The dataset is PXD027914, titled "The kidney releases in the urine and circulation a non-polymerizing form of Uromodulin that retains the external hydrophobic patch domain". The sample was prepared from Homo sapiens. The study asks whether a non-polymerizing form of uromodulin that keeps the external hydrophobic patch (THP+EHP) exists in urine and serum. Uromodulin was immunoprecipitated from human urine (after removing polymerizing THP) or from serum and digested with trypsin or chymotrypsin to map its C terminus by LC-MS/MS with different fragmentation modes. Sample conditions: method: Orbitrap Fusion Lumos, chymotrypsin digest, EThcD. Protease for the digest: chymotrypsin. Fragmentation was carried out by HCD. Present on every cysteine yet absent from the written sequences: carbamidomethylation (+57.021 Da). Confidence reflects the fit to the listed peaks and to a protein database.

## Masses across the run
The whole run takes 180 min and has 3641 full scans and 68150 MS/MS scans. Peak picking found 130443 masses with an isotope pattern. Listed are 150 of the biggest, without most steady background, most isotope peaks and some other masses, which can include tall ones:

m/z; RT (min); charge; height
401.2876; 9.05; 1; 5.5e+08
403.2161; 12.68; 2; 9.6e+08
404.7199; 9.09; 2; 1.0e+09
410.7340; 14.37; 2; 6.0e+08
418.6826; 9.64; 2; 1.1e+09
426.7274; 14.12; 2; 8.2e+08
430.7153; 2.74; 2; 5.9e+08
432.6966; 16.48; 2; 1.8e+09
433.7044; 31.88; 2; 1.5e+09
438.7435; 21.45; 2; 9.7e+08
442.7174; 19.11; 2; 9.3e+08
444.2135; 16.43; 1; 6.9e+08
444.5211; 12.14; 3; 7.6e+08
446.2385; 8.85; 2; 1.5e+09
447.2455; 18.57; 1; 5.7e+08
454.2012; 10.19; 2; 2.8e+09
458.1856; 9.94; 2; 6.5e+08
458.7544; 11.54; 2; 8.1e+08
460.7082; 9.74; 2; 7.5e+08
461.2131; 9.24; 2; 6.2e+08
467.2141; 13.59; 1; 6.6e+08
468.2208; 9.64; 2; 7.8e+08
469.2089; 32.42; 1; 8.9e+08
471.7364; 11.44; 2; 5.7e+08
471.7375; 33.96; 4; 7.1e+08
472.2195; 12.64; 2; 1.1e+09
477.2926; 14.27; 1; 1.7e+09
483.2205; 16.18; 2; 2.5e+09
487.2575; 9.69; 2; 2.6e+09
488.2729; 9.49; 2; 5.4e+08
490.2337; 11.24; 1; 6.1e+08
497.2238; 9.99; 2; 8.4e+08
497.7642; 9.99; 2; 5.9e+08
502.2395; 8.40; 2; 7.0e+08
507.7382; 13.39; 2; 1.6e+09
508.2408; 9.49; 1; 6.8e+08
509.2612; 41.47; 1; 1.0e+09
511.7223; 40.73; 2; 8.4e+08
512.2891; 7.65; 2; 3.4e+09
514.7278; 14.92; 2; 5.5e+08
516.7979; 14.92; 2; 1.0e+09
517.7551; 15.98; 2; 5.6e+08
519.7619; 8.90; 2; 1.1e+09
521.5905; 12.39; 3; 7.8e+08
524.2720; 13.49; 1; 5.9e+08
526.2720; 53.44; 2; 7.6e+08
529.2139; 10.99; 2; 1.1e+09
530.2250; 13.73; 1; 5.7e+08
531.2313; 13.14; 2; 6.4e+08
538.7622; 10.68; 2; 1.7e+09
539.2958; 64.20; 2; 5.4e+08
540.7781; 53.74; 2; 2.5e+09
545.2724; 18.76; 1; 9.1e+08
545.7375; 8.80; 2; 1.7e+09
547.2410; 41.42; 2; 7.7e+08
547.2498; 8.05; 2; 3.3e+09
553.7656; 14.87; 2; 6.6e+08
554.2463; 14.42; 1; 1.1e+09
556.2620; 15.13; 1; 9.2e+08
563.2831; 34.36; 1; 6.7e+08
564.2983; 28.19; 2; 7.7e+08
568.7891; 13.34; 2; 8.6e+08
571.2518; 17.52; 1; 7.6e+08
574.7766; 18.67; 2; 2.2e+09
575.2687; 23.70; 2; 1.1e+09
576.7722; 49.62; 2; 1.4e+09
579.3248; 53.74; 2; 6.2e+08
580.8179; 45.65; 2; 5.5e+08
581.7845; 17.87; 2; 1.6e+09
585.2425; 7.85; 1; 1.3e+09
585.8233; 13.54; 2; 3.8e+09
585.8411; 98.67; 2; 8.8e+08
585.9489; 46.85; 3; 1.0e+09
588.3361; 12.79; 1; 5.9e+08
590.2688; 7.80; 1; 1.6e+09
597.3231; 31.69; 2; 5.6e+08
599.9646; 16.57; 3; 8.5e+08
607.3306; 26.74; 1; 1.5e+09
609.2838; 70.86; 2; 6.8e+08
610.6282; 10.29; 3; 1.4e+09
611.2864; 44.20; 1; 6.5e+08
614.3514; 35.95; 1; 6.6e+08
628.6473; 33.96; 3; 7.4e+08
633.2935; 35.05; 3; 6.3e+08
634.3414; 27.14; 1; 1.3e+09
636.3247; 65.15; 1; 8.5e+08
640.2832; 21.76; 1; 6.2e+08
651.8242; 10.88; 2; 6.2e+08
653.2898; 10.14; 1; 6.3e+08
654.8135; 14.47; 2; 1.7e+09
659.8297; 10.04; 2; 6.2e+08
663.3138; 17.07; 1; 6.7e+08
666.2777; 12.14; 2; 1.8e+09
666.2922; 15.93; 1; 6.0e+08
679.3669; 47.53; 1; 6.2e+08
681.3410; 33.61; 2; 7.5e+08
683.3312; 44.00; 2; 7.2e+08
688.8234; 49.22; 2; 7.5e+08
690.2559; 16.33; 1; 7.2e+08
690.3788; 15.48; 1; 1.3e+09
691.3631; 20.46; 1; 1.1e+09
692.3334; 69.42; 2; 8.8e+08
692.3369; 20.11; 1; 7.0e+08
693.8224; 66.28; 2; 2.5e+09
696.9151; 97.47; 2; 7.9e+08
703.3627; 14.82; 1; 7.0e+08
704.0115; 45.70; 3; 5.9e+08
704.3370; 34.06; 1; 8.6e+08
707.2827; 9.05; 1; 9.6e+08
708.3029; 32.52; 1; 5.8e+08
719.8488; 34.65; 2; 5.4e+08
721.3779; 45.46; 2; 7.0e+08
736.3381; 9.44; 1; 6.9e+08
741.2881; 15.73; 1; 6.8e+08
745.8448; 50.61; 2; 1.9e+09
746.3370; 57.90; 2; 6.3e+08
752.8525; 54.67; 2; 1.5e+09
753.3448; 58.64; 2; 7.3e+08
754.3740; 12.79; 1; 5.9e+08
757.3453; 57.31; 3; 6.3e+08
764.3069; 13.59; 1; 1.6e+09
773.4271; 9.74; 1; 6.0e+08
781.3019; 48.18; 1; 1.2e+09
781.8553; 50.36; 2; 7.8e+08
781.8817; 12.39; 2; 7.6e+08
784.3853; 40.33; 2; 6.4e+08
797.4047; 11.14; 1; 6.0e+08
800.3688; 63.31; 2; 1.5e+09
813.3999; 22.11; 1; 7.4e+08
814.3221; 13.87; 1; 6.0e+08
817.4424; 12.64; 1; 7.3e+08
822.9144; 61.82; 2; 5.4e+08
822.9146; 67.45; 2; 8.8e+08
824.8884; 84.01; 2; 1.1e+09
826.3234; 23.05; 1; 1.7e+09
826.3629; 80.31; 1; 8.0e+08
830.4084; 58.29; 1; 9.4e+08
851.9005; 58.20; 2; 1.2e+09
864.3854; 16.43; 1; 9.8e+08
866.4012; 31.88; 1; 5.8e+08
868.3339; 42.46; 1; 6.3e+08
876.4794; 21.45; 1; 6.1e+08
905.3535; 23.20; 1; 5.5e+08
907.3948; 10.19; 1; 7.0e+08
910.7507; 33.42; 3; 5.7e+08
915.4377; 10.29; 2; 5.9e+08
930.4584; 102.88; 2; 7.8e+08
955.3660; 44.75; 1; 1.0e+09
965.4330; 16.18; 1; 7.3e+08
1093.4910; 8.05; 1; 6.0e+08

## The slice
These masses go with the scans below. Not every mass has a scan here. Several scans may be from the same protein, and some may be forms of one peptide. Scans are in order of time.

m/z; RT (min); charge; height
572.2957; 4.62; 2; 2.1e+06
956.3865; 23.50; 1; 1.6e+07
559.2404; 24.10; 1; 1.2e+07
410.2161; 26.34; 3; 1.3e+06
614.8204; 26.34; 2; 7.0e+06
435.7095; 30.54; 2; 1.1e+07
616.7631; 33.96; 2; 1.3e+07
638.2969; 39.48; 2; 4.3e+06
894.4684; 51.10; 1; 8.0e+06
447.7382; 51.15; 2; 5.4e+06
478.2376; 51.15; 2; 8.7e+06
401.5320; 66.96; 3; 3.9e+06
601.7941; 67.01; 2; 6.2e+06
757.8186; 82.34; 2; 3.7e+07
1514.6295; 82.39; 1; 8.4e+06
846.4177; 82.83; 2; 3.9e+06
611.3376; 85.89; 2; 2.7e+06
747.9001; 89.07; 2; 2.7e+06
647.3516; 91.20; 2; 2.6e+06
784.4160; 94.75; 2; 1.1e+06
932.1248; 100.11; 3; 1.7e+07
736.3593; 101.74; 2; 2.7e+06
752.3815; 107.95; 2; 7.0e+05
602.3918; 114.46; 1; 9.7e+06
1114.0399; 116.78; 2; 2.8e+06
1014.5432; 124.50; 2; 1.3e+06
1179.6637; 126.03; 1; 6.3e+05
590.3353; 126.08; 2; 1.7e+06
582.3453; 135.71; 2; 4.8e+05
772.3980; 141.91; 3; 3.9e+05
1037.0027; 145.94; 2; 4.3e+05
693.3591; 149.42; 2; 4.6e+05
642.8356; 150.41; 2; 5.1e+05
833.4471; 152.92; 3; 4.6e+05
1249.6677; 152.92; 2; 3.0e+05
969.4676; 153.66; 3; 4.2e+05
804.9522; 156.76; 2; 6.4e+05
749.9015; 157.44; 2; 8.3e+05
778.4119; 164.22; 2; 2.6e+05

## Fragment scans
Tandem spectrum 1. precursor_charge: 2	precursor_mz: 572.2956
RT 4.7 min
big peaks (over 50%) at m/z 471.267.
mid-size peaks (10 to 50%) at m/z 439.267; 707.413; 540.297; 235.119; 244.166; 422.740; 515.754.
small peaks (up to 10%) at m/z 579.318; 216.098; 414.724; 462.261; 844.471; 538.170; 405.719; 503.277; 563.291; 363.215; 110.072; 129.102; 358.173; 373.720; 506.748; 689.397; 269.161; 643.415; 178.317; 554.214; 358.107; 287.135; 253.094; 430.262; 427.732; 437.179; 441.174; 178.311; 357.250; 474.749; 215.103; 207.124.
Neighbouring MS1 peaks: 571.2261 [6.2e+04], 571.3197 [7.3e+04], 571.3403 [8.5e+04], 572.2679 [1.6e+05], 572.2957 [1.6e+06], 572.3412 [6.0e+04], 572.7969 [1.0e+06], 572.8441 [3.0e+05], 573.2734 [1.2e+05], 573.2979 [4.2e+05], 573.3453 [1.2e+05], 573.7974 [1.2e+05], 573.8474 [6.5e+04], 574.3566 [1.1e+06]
Assignment: SDPHKAKTM(ox)L [firm, 99%]
Explained peaks: 471.267 (y8(2+)); 439.267 (y8-CH4SO(2+)); 707.413 (y6); 540.297 (prec-CH4SO(2+)); 235.119 (int(PH)); 422.740 (y7(2+)); 579.318 (y5); 462.261 (y8-H2O(2+)); 844.471 (y7); 563.291 (prec-H2O(2+)); 363.215 (int(PHK)); 110.072 (immonium H); 506.748 (b9(2+)); 689.397 (y6-H2O); 643.415 (y6-CH4SO); 437.179 (b4); 207.124 (int(PH-CO))

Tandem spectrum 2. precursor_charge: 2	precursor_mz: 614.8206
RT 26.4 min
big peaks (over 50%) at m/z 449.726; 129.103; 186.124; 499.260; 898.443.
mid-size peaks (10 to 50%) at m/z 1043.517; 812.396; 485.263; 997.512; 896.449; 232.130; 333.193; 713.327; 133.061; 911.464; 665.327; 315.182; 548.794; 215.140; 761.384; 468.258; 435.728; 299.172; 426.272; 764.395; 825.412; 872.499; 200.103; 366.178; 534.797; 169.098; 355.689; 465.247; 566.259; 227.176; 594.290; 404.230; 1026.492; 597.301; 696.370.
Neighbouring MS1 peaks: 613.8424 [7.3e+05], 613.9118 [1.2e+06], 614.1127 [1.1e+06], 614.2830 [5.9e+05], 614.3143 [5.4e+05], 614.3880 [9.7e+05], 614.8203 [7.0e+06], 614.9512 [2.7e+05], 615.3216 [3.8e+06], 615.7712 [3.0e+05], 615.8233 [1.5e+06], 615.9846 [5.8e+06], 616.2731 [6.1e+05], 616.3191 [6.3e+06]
Assignment: GKFAEVEHVVN [firm, 99%]
Explained peaks: 449.726 (b8(2+)); 186.124 (b2); 499.260 (b9(2+)); 898.443 (b8); 1043.517 (y9); 997.512 (b9); 896.449 (y8); 232.130 (y2); 333.193 (b3); 133.061 (y1); 315.182 (b3-H2O); 548.794 (b10(2+)); 761.384 (b7); 468.258 (y4); 825.412 (y7); 366.178 (int(VEH)); 169.098 (b2-NH3); 465.247 (int(VEHV)); 404.230 (b4); 1026.492 (y9-NH3); 597.301 (y5); 696.370 (y6)

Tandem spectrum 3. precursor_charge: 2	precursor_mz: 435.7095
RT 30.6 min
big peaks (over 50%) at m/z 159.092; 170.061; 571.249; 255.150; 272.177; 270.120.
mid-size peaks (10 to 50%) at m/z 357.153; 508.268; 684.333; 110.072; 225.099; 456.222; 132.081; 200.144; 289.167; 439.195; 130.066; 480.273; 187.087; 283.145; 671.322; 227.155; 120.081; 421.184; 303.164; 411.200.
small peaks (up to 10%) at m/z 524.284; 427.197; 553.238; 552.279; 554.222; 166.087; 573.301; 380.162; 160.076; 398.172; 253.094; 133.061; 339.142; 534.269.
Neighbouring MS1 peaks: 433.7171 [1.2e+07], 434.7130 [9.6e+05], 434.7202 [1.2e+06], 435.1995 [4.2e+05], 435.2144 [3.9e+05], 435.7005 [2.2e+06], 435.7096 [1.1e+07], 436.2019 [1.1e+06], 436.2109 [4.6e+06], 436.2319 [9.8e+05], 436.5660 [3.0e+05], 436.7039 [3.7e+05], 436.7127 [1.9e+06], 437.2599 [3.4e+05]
Assignment: WLDVSHN [firm, 99%]
Explained peaks: 159.092 (immonium W); 571.249 (y5); 272.177 (a2); 270.120 (y2); 357.153 (y3); 684.333 (y6); 110.072 (immonium H); 225.099 (int(SH)); 456.222 (y4); 439.195 (y4-NH3); 427.197 (prec-NH3(2+)); 553.238 (y5-H2O); 554.222 (y5-NH3); 253.094 (y2-NH3); 133.061 (y1); 339.142 (y3-H2O)

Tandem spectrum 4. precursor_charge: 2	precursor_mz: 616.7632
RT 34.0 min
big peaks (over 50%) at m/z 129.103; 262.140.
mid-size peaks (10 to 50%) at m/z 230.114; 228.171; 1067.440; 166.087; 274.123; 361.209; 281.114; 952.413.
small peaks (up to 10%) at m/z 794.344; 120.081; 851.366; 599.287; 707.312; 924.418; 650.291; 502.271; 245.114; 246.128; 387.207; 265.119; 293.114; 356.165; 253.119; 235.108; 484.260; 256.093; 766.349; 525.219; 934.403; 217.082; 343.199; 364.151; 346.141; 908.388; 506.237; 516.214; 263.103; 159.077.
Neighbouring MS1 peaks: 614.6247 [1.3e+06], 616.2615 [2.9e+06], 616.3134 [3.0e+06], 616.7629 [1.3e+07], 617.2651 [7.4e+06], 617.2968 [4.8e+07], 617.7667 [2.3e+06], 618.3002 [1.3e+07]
Assignment: unidentified

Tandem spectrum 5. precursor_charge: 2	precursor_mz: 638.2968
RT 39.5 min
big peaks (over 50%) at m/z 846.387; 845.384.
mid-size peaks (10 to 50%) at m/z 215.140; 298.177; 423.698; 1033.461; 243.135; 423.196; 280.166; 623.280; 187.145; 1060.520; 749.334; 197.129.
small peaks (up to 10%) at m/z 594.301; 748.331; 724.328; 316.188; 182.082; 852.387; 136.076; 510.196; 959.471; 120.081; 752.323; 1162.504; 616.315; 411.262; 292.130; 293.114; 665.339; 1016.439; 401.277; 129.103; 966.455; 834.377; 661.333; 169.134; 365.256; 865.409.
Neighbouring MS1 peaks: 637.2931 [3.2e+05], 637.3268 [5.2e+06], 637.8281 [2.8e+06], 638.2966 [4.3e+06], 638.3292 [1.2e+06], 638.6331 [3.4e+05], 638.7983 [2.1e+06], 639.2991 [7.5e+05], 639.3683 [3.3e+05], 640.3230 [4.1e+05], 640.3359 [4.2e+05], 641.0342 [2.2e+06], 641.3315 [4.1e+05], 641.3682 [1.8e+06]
Assignment: LEGEDAHLTQY [firm, 99%]
Explained peaks: 215.140 (a2); 1033.461 (y9); 243.135 (b2); 724.328 (a7); 182.082 (y1); 136.076 (immonium Y); 752.323 (b7); 1162.504 (y10); 292.130 (y2-H2O); 293.114 (y2-NH3); 1016.439 (y9-NH3); 966.455 (b9); 661.333 (y5); 865.409 (b8)

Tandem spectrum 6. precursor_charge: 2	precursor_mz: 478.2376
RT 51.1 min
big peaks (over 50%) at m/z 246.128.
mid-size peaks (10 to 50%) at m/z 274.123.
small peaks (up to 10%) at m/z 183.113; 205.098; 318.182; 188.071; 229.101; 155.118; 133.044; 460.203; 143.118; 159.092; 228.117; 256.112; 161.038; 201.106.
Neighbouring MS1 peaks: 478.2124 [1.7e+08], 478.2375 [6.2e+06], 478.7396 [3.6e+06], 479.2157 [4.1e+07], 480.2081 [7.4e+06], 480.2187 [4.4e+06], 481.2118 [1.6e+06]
Assignment: unknown

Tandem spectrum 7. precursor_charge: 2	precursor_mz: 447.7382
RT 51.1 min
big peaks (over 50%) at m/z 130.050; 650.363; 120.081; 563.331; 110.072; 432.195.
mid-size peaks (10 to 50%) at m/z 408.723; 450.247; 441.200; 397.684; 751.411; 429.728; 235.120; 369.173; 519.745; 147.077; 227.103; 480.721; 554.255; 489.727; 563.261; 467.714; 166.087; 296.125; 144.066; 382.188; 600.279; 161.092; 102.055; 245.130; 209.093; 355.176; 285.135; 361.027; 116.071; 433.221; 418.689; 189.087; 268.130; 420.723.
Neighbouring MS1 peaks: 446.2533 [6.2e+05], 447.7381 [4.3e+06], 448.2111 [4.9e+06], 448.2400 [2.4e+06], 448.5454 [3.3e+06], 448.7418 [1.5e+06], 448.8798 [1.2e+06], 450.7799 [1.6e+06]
Assignment: (ac)-TTSIRQF [firm, 98%]
Explained peaks: 650.363 (y5); 120.081 (immonium F); 563.331 (y4); 450.247 (y3); 751.411 (y6); 227.103 (b2-H2O); 166.087 (y1); 144.066 (b1); 116.071 (a1); 433.221 (y3-NH3)

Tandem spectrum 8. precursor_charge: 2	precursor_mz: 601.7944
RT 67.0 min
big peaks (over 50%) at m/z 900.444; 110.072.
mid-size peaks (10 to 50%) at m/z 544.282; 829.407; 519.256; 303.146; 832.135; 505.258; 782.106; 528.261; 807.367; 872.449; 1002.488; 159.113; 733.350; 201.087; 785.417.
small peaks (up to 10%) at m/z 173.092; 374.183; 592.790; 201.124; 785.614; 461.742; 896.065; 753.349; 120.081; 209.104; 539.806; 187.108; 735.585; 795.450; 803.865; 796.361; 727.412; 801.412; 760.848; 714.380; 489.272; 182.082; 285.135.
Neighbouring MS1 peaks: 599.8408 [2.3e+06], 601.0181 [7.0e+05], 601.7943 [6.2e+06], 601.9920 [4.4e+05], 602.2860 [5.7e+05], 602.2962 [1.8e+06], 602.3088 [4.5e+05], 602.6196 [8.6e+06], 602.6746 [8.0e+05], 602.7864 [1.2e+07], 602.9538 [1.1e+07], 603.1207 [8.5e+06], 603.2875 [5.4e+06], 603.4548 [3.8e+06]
Assignment: DLRDLSEAHF [good, 90%]
Explained peaks: 900.444 (b8); 110.072 (immonium H); 544.282 (y9(2+)); 829.407 (b7); 519.256 (b9(2+)); 303.146 (y2); 872.449 (a8); 201.087 (int(EA)); 173.092 (int(EA-CO)); 374.183 (y3); 592.790 (prec-H2O(2+)); 201.124 (a2); 120.081 (immonium F); 209.104 (int(AH)); 801.412 (a7); 285.135 (y2-H2O)

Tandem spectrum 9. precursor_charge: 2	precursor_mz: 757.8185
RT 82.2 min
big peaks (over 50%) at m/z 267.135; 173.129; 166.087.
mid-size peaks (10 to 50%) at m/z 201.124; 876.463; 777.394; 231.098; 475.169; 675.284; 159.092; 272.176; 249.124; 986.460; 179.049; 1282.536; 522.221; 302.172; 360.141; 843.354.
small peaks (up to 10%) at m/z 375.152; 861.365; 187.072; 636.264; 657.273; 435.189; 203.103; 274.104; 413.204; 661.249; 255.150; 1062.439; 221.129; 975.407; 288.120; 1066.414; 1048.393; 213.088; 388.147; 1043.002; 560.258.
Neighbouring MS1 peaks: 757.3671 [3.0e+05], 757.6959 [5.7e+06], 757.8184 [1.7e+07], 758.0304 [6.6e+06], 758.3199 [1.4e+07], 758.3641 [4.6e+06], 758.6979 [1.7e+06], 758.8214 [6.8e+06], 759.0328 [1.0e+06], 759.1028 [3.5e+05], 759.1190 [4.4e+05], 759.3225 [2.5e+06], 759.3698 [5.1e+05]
Assignment: TVTEEDWNSGETF [firm, 99%]
Explained peaks: 267.135 (y2); 173.129 (a2); 166.087 (y1); 201.124 (b2); 231.098 (int(TE)); 475.169 (int(TEED)); 675.284 (b6); 159.092 (immonium W); 249.124 (y2-H2O); 522.221 (y5-H2O); 302.172 (b3); 360.141 (int(TEE)); 843.354 (b7-H2O); 375.152 (int(SGET)); 861.365 (b7); 187.072 (int(GE)); 636.264 (y6-H2O); 657.273 (b6-H2O); 435.189 (y4-H2O); 203.103 (int(TE-CO)); 274.104 (int(SGE)); 413.204 (b4-H2O); 1062.439 (b9); 975.407 (b8); 288.120 (int(GET)); 1066.414 (y9-H2O); 213.088 (int(TE-H2O)); 388.147 (int(NSGE)); 560.258 (b5)

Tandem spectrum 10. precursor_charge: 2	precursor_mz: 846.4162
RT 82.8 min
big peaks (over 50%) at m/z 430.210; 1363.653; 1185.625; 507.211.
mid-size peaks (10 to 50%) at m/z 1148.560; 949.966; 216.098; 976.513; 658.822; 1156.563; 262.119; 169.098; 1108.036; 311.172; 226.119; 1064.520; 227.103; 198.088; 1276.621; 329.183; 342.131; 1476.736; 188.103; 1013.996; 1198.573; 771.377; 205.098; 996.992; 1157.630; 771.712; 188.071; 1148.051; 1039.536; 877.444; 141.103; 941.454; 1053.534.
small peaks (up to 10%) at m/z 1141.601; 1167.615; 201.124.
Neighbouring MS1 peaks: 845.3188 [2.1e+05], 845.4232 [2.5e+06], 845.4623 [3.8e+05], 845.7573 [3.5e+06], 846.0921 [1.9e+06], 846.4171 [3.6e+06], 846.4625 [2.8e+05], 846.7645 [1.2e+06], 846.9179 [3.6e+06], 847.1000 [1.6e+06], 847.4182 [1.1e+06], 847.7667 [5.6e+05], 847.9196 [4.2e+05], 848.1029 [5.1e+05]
Assignment: NTISQGDVRLTPEDF [firm, 99%]
Explained peaks: 1363.653 (y12); 1185.625 (b11); 507.211 (y4); 1148.560 (y10); 216.098 (b2); 976.513 (y8); 311.172 (b3-H2O); 227.103 (int(PE)); 198.088 (b2-H2O); 1276.621 (y11); 329.183 (b3); 342.131 (int(PED)); 1476.736 (y13); 188.103 (a2); 1157.630 (a11); 877.444 (y7); 1167.615 (b11-H2O); 201.124 (int(IS))

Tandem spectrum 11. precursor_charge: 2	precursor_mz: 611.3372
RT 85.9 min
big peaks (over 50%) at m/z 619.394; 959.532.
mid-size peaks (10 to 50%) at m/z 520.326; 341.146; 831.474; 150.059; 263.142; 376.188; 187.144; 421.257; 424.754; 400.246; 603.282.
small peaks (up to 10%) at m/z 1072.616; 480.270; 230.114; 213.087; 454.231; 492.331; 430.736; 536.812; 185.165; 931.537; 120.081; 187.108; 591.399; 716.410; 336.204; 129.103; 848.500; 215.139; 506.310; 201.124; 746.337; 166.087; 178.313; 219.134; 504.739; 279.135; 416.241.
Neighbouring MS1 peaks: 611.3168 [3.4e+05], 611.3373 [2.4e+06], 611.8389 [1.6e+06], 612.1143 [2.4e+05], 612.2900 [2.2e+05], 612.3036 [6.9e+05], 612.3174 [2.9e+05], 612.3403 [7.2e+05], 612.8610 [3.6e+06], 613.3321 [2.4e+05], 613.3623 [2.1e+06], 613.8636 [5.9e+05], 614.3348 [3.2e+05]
Assignment: IAVHVVPDQLM [firm, 99%]
Explained peaks: 619.394 (b6); 959.532 (b9); 520.326 (b5); 341.146 (int(PDQ)); 831.474 (b8); 150.059 (y1); 263.142 (y2); 421.257 (b4); 603.282 (y5); 1072.616 (b10); 480.270 (b9(2+)); 213.087 (int(PD)); 454.231 (int(PDQL)); 492.331 (a5); 536.812 (b10(2+)); 931.537 (a9); 591.399 (a6); 336.204 (int(VHV)); 416.241 (b8(2+))

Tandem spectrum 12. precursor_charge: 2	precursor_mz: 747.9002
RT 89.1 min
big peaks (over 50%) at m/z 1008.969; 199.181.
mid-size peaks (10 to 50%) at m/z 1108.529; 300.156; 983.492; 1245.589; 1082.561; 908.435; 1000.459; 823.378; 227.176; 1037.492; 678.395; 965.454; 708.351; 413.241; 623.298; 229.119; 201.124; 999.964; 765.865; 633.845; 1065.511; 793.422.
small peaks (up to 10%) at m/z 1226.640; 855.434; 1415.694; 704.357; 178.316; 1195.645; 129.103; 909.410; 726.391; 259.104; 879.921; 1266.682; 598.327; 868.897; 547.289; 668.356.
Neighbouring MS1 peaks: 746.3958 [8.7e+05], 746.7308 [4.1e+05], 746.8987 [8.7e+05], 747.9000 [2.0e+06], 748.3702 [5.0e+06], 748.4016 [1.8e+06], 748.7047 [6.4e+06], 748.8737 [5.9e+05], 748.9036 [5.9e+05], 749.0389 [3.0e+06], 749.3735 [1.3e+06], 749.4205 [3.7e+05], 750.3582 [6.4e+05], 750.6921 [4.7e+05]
Assignment: DIALVQEVRDSHL [firm, 99%]
Explained peaks: 300.156 (b3); 983.492 (y8); 1082.561 (y9); 413.241 (b4); 229.119 (b2); 201.124 (a2); 633.845 (y11(2+)); 1226.640 (b11); 855.434 (y7); 1195.645 (y10); 726.391 (y6); 1266.682 (y11); 598.327 (y10(2+))
Probably co-isolated: IISNGIDDGLHAEDDQLRVY [z=3] - 227.176 (b2); 678.395 (y5); 793.422 (y6); 1037.492 (y8); 1108.529 (y9); 1245.589 (y10); 1415.694 (y12)

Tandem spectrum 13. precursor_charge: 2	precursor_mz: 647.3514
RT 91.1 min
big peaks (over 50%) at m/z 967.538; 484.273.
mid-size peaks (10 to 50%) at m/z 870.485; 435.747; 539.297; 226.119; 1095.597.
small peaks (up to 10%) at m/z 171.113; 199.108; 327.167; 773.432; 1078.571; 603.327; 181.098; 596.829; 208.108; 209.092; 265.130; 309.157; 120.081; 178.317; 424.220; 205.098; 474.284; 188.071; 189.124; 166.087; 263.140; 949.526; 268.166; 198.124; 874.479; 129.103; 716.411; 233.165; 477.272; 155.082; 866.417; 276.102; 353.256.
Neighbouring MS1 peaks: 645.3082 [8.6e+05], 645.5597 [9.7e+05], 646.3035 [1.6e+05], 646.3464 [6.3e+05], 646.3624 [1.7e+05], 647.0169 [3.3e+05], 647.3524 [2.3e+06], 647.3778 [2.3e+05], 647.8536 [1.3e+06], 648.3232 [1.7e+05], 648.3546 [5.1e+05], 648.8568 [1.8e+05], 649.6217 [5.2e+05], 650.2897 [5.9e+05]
Assignment: TPQPPGLERLW [firm, 99%]
Explained peaks: 967.538 (y8); 484.273 (y8(2+)); 870.485 (y7); 435.747 (y7(2+)); 539.297 (y9-H2O(2+)); 226.119 (int(PQ)); 1095.597 (y9); 171.113 (a2); 199.108 (b2); 327.167 (b3); 773.432 (y6); 1078.571 (y9-NH3); 603.327 (y4); 181.098 (b2-H2O); 596.829 (y10(2+)); 309.157 (b3-H2O); 424.220 (b4); 205.098 (y1); 474.284 (y3); 949.526 (y8-H2O); 268.166 (int(PGL)); 198.124 (int(PQ-CO)); 716.411 (y5); 155.082 (int(PG))

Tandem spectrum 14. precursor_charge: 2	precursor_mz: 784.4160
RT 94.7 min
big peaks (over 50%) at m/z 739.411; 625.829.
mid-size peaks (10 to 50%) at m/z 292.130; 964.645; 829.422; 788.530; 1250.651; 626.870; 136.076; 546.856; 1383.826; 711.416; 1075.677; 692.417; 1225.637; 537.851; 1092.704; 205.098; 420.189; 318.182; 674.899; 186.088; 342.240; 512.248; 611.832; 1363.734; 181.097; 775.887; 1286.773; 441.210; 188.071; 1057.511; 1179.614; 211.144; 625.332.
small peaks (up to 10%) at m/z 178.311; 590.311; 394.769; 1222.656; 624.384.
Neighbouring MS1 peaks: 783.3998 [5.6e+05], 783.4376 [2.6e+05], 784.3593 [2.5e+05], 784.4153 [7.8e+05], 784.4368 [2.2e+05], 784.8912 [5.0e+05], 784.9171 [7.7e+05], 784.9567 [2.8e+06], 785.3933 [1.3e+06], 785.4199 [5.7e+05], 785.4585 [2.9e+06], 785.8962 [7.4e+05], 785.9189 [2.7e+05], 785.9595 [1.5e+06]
Assignment: TRLPDGVPGGTQALW [good, 90%]
Explained peaks: 739.411 (b7); 625.829 (b13(2+)); 829.422 (y8); 1250.651 (b13); 711.416 (a7); 205.098 (y1); 318.182 (y2); 512.248 (int(PGGTQA)); 1363.734 (b14); 441.210 (int(PGGTQ)); 1179.614 (b12); 590.311 (b12(2+)); 1222.656 (a13)

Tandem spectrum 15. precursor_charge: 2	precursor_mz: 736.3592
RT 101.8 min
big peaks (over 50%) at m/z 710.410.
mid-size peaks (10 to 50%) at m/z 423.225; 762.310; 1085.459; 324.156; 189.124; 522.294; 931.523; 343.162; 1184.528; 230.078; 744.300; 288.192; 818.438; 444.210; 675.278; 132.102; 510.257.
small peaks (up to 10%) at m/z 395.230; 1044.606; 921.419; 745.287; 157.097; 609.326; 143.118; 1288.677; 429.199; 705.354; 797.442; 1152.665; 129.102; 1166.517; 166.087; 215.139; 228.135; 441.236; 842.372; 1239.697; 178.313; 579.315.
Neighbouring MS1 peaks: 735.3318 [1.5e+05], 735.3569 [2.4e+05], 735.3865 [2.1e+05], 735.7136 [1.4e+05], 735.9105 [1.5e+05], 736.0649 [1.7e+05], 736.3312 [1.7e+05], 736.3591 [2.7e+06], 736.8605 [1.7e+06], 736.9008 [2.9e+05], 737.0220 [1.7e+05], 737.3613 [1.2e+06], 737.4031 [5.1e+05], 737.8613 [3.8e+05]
Assignment: NN(deam)ITCASPPEVVGL [tentative, 50%]; or N(deam)NITCASPPEVVGL [tentative, 50%]
The doubt is over which residue is modified.
Explained peaks, taking the likeliest candidate: 710.410 (y7); 423.225 (int(PPEV)); 762.310 (b7); 1085.459 (b10); 324.156 (int(PPE)); 189.124 (y2); 522.294 (int(PPEVV)); 343.162 (b3); 1184.528 (b11); 230.078 (b2); 744.300 (b7-H2O); 288.192 (y3); 444.210 (b4); 675.278 (b6); 132.102 (y1); 745.287 (b7-NH3); 157.097 (int(VG)); 797.442 (y8); 129.102 (int(VG-CO)); 1166.517 (b11-H2O); 215.139 (int(IT)); 579.315 (int(PPEVVG))

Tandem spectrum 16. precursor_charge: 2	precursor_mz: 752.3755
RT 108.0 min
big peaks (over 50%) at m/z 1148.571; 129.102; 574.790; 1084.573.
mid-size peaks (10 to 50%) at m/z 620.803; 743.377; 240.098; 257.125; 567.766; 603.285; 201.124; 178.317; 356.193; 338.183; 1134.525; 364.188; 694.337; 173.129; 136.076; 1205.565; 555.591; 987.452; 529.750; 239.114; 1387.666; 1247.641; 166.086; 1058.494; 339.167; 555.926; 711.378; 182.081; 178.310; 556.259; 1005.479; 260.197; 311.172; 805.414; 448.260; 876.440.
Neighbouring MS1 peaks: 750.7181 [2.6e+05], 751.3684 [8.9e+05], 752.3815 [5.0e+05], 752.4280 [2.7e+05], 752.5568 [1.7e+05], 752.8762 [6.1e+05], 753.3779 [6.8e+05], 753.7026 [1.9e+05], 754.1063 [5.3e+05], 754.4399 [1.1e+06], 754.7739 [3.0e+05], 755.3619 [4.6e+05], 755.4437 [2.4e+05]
Assignment: none found

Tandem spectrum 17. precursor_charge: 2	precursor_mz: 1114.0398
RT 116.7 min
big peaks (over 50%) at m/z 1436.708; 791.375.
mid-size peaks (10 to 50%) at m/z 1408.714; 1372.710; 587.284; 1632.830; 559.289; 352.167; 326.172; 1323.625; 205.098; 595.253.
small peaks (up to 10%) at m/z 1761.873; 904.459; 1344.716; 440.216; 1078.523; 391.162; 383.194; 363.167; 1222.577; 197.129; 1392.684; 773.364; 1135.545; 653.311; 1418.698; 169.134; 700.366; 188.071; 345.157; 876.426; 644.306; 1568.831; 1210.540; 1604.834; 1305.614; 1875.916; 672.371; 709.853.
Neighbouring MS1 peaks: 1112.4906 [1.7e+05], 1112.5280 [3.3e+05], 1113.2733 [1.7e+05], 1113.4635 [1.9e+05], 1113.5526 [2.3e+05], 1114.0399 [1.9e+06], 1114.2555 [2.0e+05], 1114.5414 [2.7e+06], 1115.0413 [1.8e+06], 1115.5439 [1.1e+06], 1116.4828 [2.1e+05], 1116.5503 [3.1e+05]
Assignment: LLSDRSGM(ox)TTGSTLPVEGGFW [firm, 99%]
Explained peaks: 1436.708 (b14); 791.375 (y7); 1408.714 (a14); 1372.710 (b14-CH4SO); 587.284 (int(PVEGGF)); 1632.830 (b16); 352.167 (y2); 326.172 (int(PVE)); 1323.625 (b13); 205.098 (y1); 595.253 (y5); 1761.873 (b17); 904.459 (y8); 440.216 (int(PVEGG)); 1078.523 (b10); 391.162 (int(EGGF)); 383.194 (int(PVEG)); 1222.577 (b12); 197.129 (int(PV)); 773.364 (y7-H2O); 1135.545 (b11); 653.311 (b13-H2O(2+)); 1418.698 (b14-H2O); 169.134 (int(PV-CO)); 876.426 (b8); 1568.831 (b16-CH4SO); 1604.834 (a16); 1305.614 (b13-H2O); 1875.916 (b19); 672.371 (b6); 709.853 (b14-H2O(2+))

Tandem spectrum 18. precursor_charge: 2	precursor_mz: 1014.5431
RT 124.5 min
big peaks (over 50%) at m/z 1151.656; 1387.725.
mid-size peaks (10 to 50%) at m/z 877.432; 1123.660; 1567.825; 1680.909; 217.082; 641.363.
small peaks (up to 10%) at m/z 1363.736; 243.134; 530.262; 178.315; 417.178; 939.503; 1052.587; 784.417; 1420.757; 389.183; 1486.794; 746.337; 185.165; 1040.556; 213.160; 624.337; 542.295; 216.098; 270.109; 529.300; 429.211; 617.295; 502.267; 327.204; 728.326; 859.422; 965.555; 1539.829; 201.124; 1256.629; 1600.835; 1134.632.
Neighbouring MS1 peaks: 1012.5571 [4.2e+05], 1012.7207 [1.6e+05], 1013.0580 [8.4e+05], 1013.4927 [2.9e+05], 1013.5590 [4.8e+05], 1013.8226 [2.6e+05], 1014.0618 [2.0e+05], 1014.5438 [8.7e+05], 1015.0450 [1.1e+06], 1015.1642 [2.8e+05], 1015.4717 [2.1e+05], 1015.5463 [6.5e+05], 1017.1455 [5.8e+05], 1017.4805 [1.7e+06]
Assignment: IVNTNVPRASVPDGFLSEL [firm, 99%]
Explained peaks: 1151.656 (b11); 1387.725 (y13); 877.432 (y8); 1123.660 (a11); 1567.825 (b15); 1680.909 (b16); 217.082 (int(SE)); 641.363 (b6); 1363.736 (b13); 243.134 (y2-H2O); 530.262 (int(PDGFL)); 417.178 (int(PDGF)); 1052.587 (b10); 784.417 (b15(2+)); 1420.757 (b14); 1486.794 (y14); 185.165 (a2); 213.160 (b2); 624.337 (b6-NH3); 542.295 (b5); 216.098 (int(NT)); 270.109 (int(PDG)); 429.211 (int(VNTN)); 617.295 (int(PDGFLS)); 327.204 (b3); 859.422 (y8-H2O); 965.555 (b9); 1539.829 (a15); 201.124 (int(LS)); 1600.835 (y15); 1134.632 (b11-NH3)

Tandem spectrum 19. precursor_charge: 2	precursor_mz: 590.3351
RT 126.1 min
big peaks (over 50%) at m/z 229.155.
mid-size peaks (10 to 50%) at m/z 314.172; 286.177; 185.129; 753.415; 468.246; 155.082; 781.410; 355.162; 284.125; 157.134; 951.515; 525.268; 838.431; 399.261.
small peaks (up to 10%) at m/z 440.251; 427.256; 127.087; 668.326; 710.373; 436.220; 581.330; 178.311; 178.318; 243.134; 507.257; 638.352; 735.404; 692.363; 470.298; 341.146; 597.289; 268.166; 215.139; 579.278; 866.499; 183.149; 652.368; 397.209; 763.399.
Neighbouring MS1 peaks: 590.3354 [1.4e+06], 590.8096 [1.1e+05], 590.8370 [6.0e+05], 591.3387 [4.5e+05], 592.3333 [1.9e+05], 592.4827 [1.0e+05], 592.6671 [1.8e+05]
Assignment: LAELPADALGPL [firm, 99%]
Explained peaks: 229.155 (y2); 314.172 (b3); 286.177 (y3); 185.129 (b2); 753.415 (y8); 468.246 (int(PADAL)); 155.082 (int(GP)); 781.410 (b8); 355.162 (int(PADA)); 284.125 (int(PAD)); 157.134 (a2); 951.515 (b10); 525.268 (int(PADALG)); 399.261 (y4); 427.256 (b4); 127.087 (int(GP-CO)); 710.373 (b7); 581.330 (prec-H2O(2+)); 243.134 (int(EL)); 638.352 (y7-H2O); 735.404 (y8-H2O); 692.363 (b7-H2O); 470.298 (y5); 268.166 (y3-H2O); 215.139 (int(EL-CO)); 866.499 (y9); 397.209 (int(LPAD)); 763.399 (b8-H2O)

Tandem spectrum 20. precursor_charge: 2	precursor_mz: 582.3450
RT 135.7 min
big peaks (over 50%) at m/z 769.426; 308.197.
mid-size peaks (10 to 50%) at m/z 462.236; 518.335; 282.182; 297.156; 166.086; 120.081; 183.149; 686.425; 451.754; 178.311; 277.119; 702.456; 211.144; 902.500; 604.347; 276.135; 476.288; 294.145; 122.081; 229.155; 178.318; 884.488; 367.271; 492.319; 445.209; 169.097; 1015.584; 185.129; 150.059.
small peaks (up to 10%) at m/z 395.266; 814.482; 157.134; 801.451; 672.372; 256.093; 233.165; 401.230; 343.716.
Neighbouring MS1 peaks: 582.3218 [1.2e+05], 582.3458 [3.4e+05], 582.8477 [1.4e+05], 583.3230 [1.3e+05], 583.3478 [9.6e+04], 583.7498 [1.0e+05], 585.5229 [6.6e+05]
Assignment: LAPLPPLPAQF [firm, 99%]
Explained peaks: 769.426 (y7); 308.197 (int(PLP)); 462.236 (y4); 518.335 (int(PLPPL)); 282.182 (b3); 297.156 (int(PAQ)); 166.086 (y1); 120.081 (immonium F); 183.149 (int(PL-CO)); 277.119 (y2-NH3); 702.456 (b7); 211.144 (int(PL)); 604.347 (int(PPLPAQ)); 276.135 (y2-H2O); 476.288 (int(PPLPA)); 294.145 (y2); 367.271 (a4); 492.319 (b5); 445.209 (y4-NH3); 169.097 (int(AP)); 185.129 (b2); 395.266 (b4); 157.134 (a2); 672.372 (y6)

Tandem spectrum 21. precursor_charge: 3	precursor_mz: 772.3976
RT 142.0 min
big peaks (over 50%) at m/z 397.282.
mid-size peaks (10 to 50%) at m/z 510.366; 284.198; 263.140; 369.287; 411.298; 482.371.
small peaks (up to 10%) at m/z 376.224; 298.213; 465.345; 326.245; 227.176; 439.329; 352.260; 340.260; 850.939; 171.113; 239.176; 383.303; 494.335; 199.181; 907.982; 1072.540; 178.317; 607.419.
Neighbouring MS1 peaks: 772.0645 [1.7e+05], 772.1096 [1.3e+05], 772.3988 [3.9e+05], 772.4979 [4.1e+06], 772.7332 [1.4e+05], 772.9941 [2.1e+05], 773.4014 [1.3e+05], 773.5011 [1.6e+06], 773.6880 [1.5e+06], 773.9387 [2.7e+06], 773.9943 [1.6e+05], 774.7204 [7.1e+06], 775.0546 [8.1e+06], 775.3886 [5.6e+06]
Assignment: GLSDQLAQAISDHYPVEVMLK as its M+1 isotope [tentative, 60%]; or LLGPLDVHAGSYQIEILASDM(ox)G [speculative, 5%]
The fragments do not clearly separate these candidates.
Explained peaks, taking the likeliest candidate: 850.939 (y15(2+)); 171.113 (b2); 1072.540 (y19(2+))

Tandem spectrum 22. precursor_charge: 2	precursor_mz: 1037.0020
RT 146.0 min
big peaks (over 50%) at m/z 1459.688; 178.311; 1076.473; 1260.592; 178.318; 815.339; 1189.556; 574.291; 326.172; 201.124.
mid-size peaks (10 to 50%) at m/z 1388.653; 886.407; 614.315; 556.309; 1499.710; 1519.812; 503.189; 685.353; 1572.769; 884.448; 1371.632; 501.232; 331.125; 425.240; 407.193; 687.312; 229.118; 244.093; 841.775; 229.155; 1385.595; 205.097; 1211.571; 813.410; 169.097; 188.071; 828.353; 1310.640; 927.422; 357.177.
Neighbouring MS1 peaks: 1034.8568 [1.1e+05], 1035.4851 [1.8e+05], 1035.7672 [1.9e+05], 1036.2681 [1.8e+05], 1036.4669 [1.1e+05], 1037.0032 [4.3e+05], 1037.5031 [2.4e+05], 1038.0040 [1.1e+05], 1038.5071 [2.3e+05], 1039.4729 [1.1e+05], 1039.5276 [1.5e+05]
Assignment: GLSDQLAQAISDHYPVEVM [good, 90%]
Explained peaks: 1459.688 (y13); 1076.473 (y9); 1260.592 (y11); 1189.556 (y10); 574.291 (y5); 326.172 (int(PVE)); 201.124 (int(LS)); 1388.653 (y12); 614.315 (b6); 1499.710 (b14); 503.189 (int(SDHY)); 685.353 (b7); 1572.769 (y14); 884.448 (b9); 1371.632 (y12-NH3); 501.232 (b5); 331.125 (int(SDQ)); 425.240 (int(PVEV)); 229.118 (int(VE)); 244.093 (int(DQ)); 813.410 (b8); 357.177 (int(DQL))

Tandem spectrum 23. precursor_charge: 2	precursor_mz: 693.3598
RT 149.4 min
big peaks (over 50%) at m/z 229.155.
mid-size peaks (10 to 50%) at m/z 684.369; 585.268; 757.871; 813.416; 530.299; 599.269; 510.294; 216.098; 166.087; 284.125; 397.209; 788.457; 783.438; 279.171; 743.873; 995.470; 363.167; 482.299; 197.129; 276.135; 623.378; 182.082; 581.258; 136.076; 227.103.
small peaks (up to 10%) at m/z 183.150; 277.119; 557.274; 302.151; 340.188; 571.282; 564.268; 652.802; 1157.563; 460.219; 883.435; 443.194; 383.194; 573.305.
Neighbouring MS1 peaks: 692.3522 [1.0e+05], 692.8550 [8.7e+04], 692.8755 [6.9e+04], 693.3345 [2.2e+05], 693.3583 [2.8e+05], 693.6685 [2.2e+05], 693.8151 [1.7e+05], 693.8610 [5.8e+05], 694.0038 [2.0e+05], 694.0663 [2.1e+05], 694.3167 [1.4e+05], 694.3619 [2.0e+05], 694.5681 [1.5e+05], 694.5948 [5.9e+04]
Assignment: TNFPIPGEPGFPL [firm, 99%]
Explained peaks: 229.155 (y2); 585.268 (int(PGEPGF)); 813.416 (y8); 530.299 (y5); 216.098 (b2); 284.125 (int(PGE)); 397.209 (int(IPGE)); 363.167 (b3); 302.151 (int(PGF)); 1157.563 (b11); 460.219 (b4); 443.194 (b4-NH3); 573.305 (b5)

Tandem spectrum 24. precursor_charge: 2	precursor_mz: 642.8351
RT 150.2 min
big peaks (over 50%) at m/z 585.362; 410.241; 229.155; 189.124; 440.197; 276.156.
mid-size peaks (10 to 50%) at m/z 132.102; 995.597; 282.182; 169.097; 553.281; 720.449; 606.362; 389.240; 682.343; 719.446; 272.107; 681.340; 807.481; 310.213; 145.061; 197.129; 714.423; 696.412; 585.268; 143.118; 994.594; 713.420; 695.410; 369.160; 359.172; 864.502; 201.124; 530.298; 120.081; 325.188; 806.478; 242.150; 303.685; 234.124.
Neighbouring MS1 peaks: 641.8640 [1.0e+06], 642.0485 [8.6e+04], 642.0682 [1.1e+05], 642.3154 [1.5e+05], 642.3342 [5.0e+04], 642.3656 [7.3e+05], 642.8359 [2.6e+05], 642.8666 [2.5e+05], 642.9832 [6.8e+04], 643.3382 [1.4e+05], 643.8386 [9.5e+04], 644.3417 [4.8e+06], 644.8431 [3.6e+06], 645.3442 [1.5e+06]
Relative to scan 23, this peptide measures about 101.05 Da lighter. The peaks in common include scan 23's y2 and y5. Shifted by that mass: that scan's b4 to 359.172 (b3 here).
Assignment: NFPIPGEPGFPL [tentative, 60%]
Explained peaks: 229.155 (y2); 132.102 (y1); 359.172 (b3); 530.298 (y5); 120.081 (immonium F); 234.124 (a2)

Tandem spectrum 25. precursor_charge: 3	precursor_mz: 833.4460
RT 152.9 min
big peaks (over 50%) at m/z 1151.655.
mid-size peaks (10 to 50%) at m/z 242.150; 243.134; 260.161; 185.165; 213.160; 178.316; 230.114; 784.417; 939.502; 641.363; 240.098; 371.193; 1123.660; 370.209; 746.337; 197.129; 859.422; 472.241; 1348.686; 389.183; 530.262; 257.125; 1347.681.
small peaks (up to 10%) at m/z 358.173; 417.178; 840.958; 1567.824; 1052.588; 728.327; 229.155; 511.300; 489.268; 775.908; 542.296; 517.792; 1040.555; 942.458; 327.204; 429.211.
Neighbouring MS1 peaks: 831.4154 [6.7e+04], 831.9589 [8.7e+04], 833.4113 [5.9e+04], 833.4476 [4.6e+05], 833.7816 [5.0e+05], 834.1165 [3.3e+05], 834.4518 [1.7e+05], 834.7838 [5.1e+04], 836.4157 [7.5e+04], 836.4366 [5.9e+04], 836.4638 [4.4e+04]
Relative to scan 18, the neutral mass is about 470.24 Da heavier. Shared peaks include that scan's b2, b3, b5, b6, b10, b11, b15 and b15(2+). Moved by the same mass: that scan's y8 to 1347.681 (y12 here).
Assignment: IVNTNVPRASVPDGFLSELTQQL [good, 90%]
Explained peaks: 1151.655 (b11); 242.150 (y2-H2O); 243.134 (y2-NH3); 260.161 (y2); 185.165 (a2); 213.160 (b2); 230.114 (int(TQ)); 784.417 (b15(2+)); 641.363 (b6); 371.193 (y3-NH3); 1123.660 (a11); 370.209 (y3-H2O); 197.129 (int(VP)); 472.241 (y4-NH3); 1348.686 (y12 iso1); 530.262 (int(PDGFL)); 257.125 (int(QQ)); 1347.681 (y12); 358.173 (int(TQQ)); 417.178 (int(PDGF)); 840.958 (b16(2+)); 1567.824 (b15); 1052.588 (b10); 511.300 (int(PRASV)); 489.268 (y4); 775.908 (b15-NH3(2+)); 542.296 (b5); 517.792 (b10-H2O(2+)); 327.204 (b3); 429.211 (int(VNTN))

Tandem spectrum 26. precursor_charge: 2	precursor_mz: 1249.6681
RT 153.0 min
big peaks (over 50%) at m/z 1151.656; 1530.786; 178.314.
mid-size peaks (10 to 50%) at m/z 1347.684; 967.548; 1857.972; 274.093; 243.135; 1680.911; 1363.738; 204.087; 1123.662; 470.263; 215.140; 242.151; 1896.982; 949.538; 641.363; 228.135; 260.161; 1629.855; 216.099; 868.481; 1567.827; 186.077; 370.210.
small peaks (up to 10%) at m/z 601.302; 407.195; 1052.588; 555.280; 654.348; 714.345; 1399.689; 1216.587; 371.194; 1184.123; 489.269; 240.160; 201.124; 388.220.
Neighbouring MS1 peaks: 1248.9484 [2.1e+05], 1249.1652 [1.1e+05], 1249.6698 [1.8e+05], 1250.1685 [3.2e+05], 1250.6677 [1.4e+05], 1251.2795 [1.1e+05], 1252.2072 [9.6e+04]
The same neutral mass as scan 25, in a different charge state and at about the same time. The peaks in common include that scan's b6, b10, b11, b15, y2, y4 and y12.
Assignment: IVNTNVPRASVPDGFLSELTQQL [firm, 98%]
Explained peaks: 1151.656 (b11); 1347.684 (y12); 1857.972 (y17); 243.135 (y2-NH3); 1680.911 (b16); 1363.738 (b13); 1123.662 (a11); 215.140 (int(LT)); 242.151 (y2-H2O); 1896.982 (b18); 641.363 (b6); 260.161 (y2); 216.099 (int(NT)); 1567.827 (b15); 370.210 (y3-H2O); 1052.588 (b10); 371.194 (y3-NH3); 1184.123 (b22(2+)); 489.269 (y4); 201.124 (int(LS)); 388.220 (y3)

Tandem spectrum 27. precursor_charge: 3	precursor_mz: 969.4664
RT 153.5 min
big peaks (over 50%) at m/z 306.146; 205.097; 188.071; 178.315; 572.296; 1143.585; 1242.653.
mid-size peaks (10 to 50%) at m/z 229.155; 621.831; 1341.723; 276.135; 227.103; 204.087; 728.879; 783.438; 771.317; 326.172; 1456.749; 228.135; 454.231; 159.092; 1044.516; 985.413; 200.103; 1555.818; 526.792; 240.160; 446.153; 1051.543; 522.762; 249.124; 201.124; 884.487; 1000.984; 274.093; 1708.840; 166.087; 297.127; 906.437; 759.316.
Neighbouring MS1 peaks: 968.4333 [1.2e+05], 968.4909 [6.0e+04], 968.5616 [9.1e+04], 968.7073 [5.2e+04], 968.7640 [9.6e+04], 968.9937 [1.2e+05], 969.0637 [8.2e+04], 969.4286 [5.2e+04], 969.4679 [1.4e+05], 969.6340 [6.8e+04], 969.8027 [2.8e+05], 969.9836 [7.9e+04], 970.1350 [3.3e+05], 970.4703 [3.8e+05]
Assignment: no peptide assigned

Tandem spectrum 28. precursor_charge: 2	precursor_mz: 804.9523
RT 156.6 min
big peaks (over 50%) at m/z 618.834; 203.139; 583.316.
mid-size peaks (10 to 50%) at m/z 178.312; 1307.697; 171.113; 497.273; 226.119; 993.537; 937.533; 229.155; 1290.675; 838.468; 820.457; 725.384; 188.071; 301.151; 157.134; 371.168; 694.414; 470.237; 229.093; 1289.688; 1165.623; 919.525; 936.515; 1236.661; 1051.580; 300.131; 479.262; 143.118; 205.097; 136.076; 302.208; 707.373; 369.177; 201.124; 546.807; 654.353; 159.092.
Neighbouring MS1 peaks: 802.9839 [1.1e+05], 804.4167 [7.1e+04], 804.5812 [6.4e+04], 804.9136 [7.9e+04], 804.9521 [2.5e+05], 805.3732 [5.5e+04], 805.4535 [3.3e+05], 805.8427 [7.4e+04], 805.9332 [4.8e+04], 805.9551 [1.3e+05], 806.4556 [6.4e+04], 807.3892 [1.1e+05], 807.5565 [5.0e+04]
Assignment: GSVGPVDLLVNNAAVAL [firm, 99%]
Explained peaks: 203.139 (y2); 1307.697 (b14); 171.113 (int(AV)); 497.273 (b6); 226.119 (b3-H2O); 937.533 (b10); 1290.675 (b14-NH3); 838.468 (b9); 820.457 (b9-H2O); 725.384 (b8); 301.151 (b4); 371.168 (int(NNAA)); 229.093 (int(NN)); 1289.688 (b14-H2O); 1165.623 (b12); 919.525 (b10-H2O); 1236.661 (b13); 1051.580 (b11); 300.131 (int(NNA)); 479.262 (b6-H2O); 143.118 (int(AV-CO)); 302.208 (y3); 707.373 (b8-H2O); 369.177 (int(GPVD))

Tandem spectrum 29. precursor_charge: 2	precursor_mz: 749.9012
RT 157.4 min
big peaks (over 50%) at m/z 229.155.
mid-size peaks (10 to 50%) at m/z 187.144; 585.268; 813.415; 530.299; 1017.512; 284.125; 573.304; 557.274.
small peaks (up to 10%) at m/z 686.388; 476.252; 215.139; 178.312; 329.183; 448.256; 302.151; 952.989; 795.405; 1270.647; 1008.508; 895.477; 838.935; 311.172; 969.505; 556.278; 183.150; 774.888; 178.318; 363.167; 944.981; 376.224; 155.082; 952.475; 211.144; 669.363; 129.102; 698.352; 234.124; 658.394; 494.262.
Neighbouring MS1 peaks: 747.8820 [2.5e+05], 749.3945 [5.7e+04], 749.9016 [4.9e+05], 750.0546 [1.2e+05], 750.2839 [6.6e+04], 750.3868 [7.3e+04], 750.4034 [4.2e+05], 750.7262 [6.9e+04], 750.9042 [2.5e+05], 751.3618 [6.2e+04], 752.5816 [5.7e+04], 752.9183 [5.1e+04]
Relative to scan 23, the neutral mass is about 113.08 Da heavier. Recurring here: scan 23's y2, y5 and y8. Shifted by that mass: scan 23's b2 to 329.183 (b3 here), b3 to 476.252 (b4 here), b4 to 573.304 (b5 here), b5 to 686.388 (b6 here), b11 to 1270.647 (b12 here).
Assignment: ITNFPIPGEPGFPL [firm, 99%]
Explained peaks: 229.155 (y2); 187.144 (a2); 585.268 (int(PGEPGF)); 813.415 (y8); 530.299 (y5); 284.125 (int(PGE)); 573.304 (b5); 686.388 (b6); 476.252 (b4); 215.139 (b2); 329.183 (b3); 448.256 (a4); 302.151 (int(PGF)); 795.405 (y8-H2O); 1270.647 (b12); 311.172 (b3-H2O); 969.505 (b9); 556.278 (b5-NH3); 363.167 (int(TNF)); 376.224 (y3); 155.082 (int(PG)); 952.475 (b9-NH3); 211.144 (y2-H2O); 669.363 (b6-NH3); 698.352 (y7-H2O); 658.394 (a6); 494.262 (int(PIPGE))

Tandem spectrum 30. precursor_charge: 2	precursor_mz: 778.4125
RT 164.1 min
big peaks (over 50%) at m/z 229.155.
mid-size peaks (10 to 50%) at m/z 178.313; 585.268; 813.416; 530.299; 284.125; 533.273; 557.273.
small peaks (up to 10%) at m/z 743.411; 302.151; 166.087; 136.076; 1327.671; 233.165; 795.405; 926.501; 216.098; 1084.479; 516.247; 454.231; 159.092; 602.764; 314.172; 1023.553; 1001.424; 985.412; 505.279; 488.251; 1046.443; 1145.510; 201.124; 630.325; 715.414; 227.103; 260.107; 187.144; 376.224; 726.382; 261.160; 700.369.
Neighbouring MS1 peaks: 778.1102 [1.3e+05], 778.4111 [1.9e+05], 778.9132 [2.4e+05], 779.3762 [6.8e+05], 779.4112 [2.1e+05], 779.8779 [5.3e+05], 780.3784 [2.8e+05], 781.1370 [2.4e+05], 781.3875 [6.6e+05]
Compared with scan 29, the neutral mass is about 57.02 Da heavier. The peaks in common include that scan's y2, y3, y5 and y8. Moved by the same mass: that scan's b4 to 533.273 (b5 here), b5 to 630.325 (b6 here), b6 to 743.411 (b7 here), b12 to 1327.671 (b13 here).
Assignment: GITNFPIPGEPGFPL [good, 90%]
Explained peaks: 229.155 (y2); 585.268 (int(PGEPGF)); 813.416 (y8); 530.299 (y5); 284.125 (int(PGE)); 533.273 (b5); 743.411 (b7); 302.151 (int(PGF)); 1327.671 (b13); 795.405 (y8-H2O); 926.501 (y9); 216.098 (int(TN)); 516.247 (b5-NH3); 1023.553 (y10); 505.279 (a5); 630.325 (b6); 715.414 (a7); 227.103 (int(EP)); 376.224 (y3); 726.382 (b7-NH3)

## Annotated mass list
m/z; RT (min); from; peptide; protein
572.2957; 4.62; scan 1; SDPHKAKTM(ox)L; DCXR
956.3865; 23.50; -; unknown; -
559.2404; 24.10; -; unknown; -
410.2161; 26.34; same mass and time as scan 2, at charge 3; GKFAEVEHVVN; DCXR
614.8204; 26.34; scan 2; GKFAEVEHVVN; DCXR
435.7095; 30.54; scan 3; WLDVSHN; IGFALS
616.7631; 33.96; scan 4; unknown; -
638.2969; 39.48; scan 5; LEGEDAHLTQY; KRT17 (or a close relative), a contaminant
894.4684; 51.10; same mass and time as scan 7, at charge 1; (ac)-TTSIRQF; KRT17 (or a close relative), a contaminant
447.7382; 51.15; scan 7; (ac)-TTSIRQF; KRT17 (or a close relative), a contaminant
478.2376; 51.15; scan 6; unknown; -
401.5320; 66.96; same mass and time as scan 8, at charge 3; DLRDLSEAHF; IGFALS
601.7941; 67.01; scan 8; DLRDLSEAHF; IGFALS
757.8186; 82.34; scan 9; TVTEEDWNSGETF; -
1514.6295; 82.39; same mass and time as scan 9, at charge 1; TVTEEDWNSGETF; -
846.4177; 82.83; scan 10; NTISQGDVRLTPEDF; VTA1
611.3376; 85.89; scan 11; IAVHVVPDQLM; MIF
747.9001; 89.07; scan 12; DIALVQEVRDSHL; DNASE1
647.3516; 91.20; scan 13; TPQPPGLERLW; IGFALS
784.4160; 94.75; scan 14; TRLPDGVPGGTQALW; IGFALS
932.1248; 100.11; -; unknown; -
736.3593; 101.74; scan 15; NN(deam)ITCASPPEVVGL (site uncertain); IGFALS
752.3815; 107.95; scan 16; unknown; -
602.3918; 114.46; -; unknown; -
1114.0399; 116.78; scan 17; LLSDRSGM(ox)TTGSTLPVEGGFW; DCXR
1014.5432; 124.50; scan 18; IVNTNVPRASVPDGFLSEL; MIF
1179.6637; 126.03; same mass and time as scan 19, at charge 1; LAELPADALGPL; IGFALS
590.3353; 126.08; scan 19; LAELPADALGPL; IGFALS
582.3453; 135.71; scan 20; LAPLPPLPAQF; VTA1
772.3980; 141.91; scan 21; GLSDQLAQAISDHYPVEVMLK as its M+1 isotope (uncertain); DNASE1, if the peptide is right
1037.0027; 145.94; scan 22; GLSDQLAQAISDHYPVEVM; DNASE1
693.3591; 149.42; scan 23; TNFPIPGEPGFPL; ARPC3
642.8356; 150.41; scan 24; NFPIPGEPGFPL (uncertain); ARPC3, if the peptide is right
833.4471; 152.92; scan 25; IVNTNVPRASVPDGFLSELTQQL; MIF
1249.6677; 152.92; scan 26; IVNTNVPRASVPDGFLSELTQQL; MIF
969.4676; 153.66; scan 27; unknown; -
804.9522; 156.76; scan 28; GSVGPVDLLVNNAAVAL; DCXR
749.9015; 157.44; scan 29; ITNFPIPGEPGFPL; ARPC3
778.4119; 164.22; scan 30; GITNFPIPGEPGFPL; ARPC3

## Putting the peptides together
- Scans 1, 2, 17 and 28: 4 peptides of L-xylulose reductase (DCXR, Q7Z4W1). These scans cover residues 72-88, 192-201, 207-217 and 222-242 of its 244 residues.
- Scans 3, 8, 13, 14, 15 and 19: 6 peptides of Insulin-like growth factor-binding protein complex acid labile subunit (IGFALS, P35858). These scans cover residues 66-80, 470-481, 486-492, 522-532 and 579-602 of its 605 residues.
- Scans 5 and 7: 2 peptides of Keratin, type I cytoskeletal 17 (KRT17, Q04695), a common contaminant. These scans cover residues 2-8 and 388-398 of its 432 residues.
- Scans 10 and 20: 2 peptides of Vacuolar protein sorting-associated protein VTA1 homolog (VTA1, Q9NP79). These scans cover residues 4-14 and 255-269 of its 307 residues.
- Scans 11, 18, 25 and 26: 3 peptides of Macrophage migration inhibitory factor (MIF, P14174). These scans cover residues 5-27 and 38-48 of its 115 residues.
- Scans 12 and 22: 2 peptides of Deoxyribonuclease-1 (DNASE1, P24855). These scans cover residues 55-67 and 262-280 of its 282 residues. Scan 21 may belong here too.
- Scans 23, 29 and 30: 3 peptides of Actin-related protein 2/3 complex subunit 3 (ARPC3, O15145). These scans cover residues 99-113 of its 178 residues. Scan 24 may belong here too.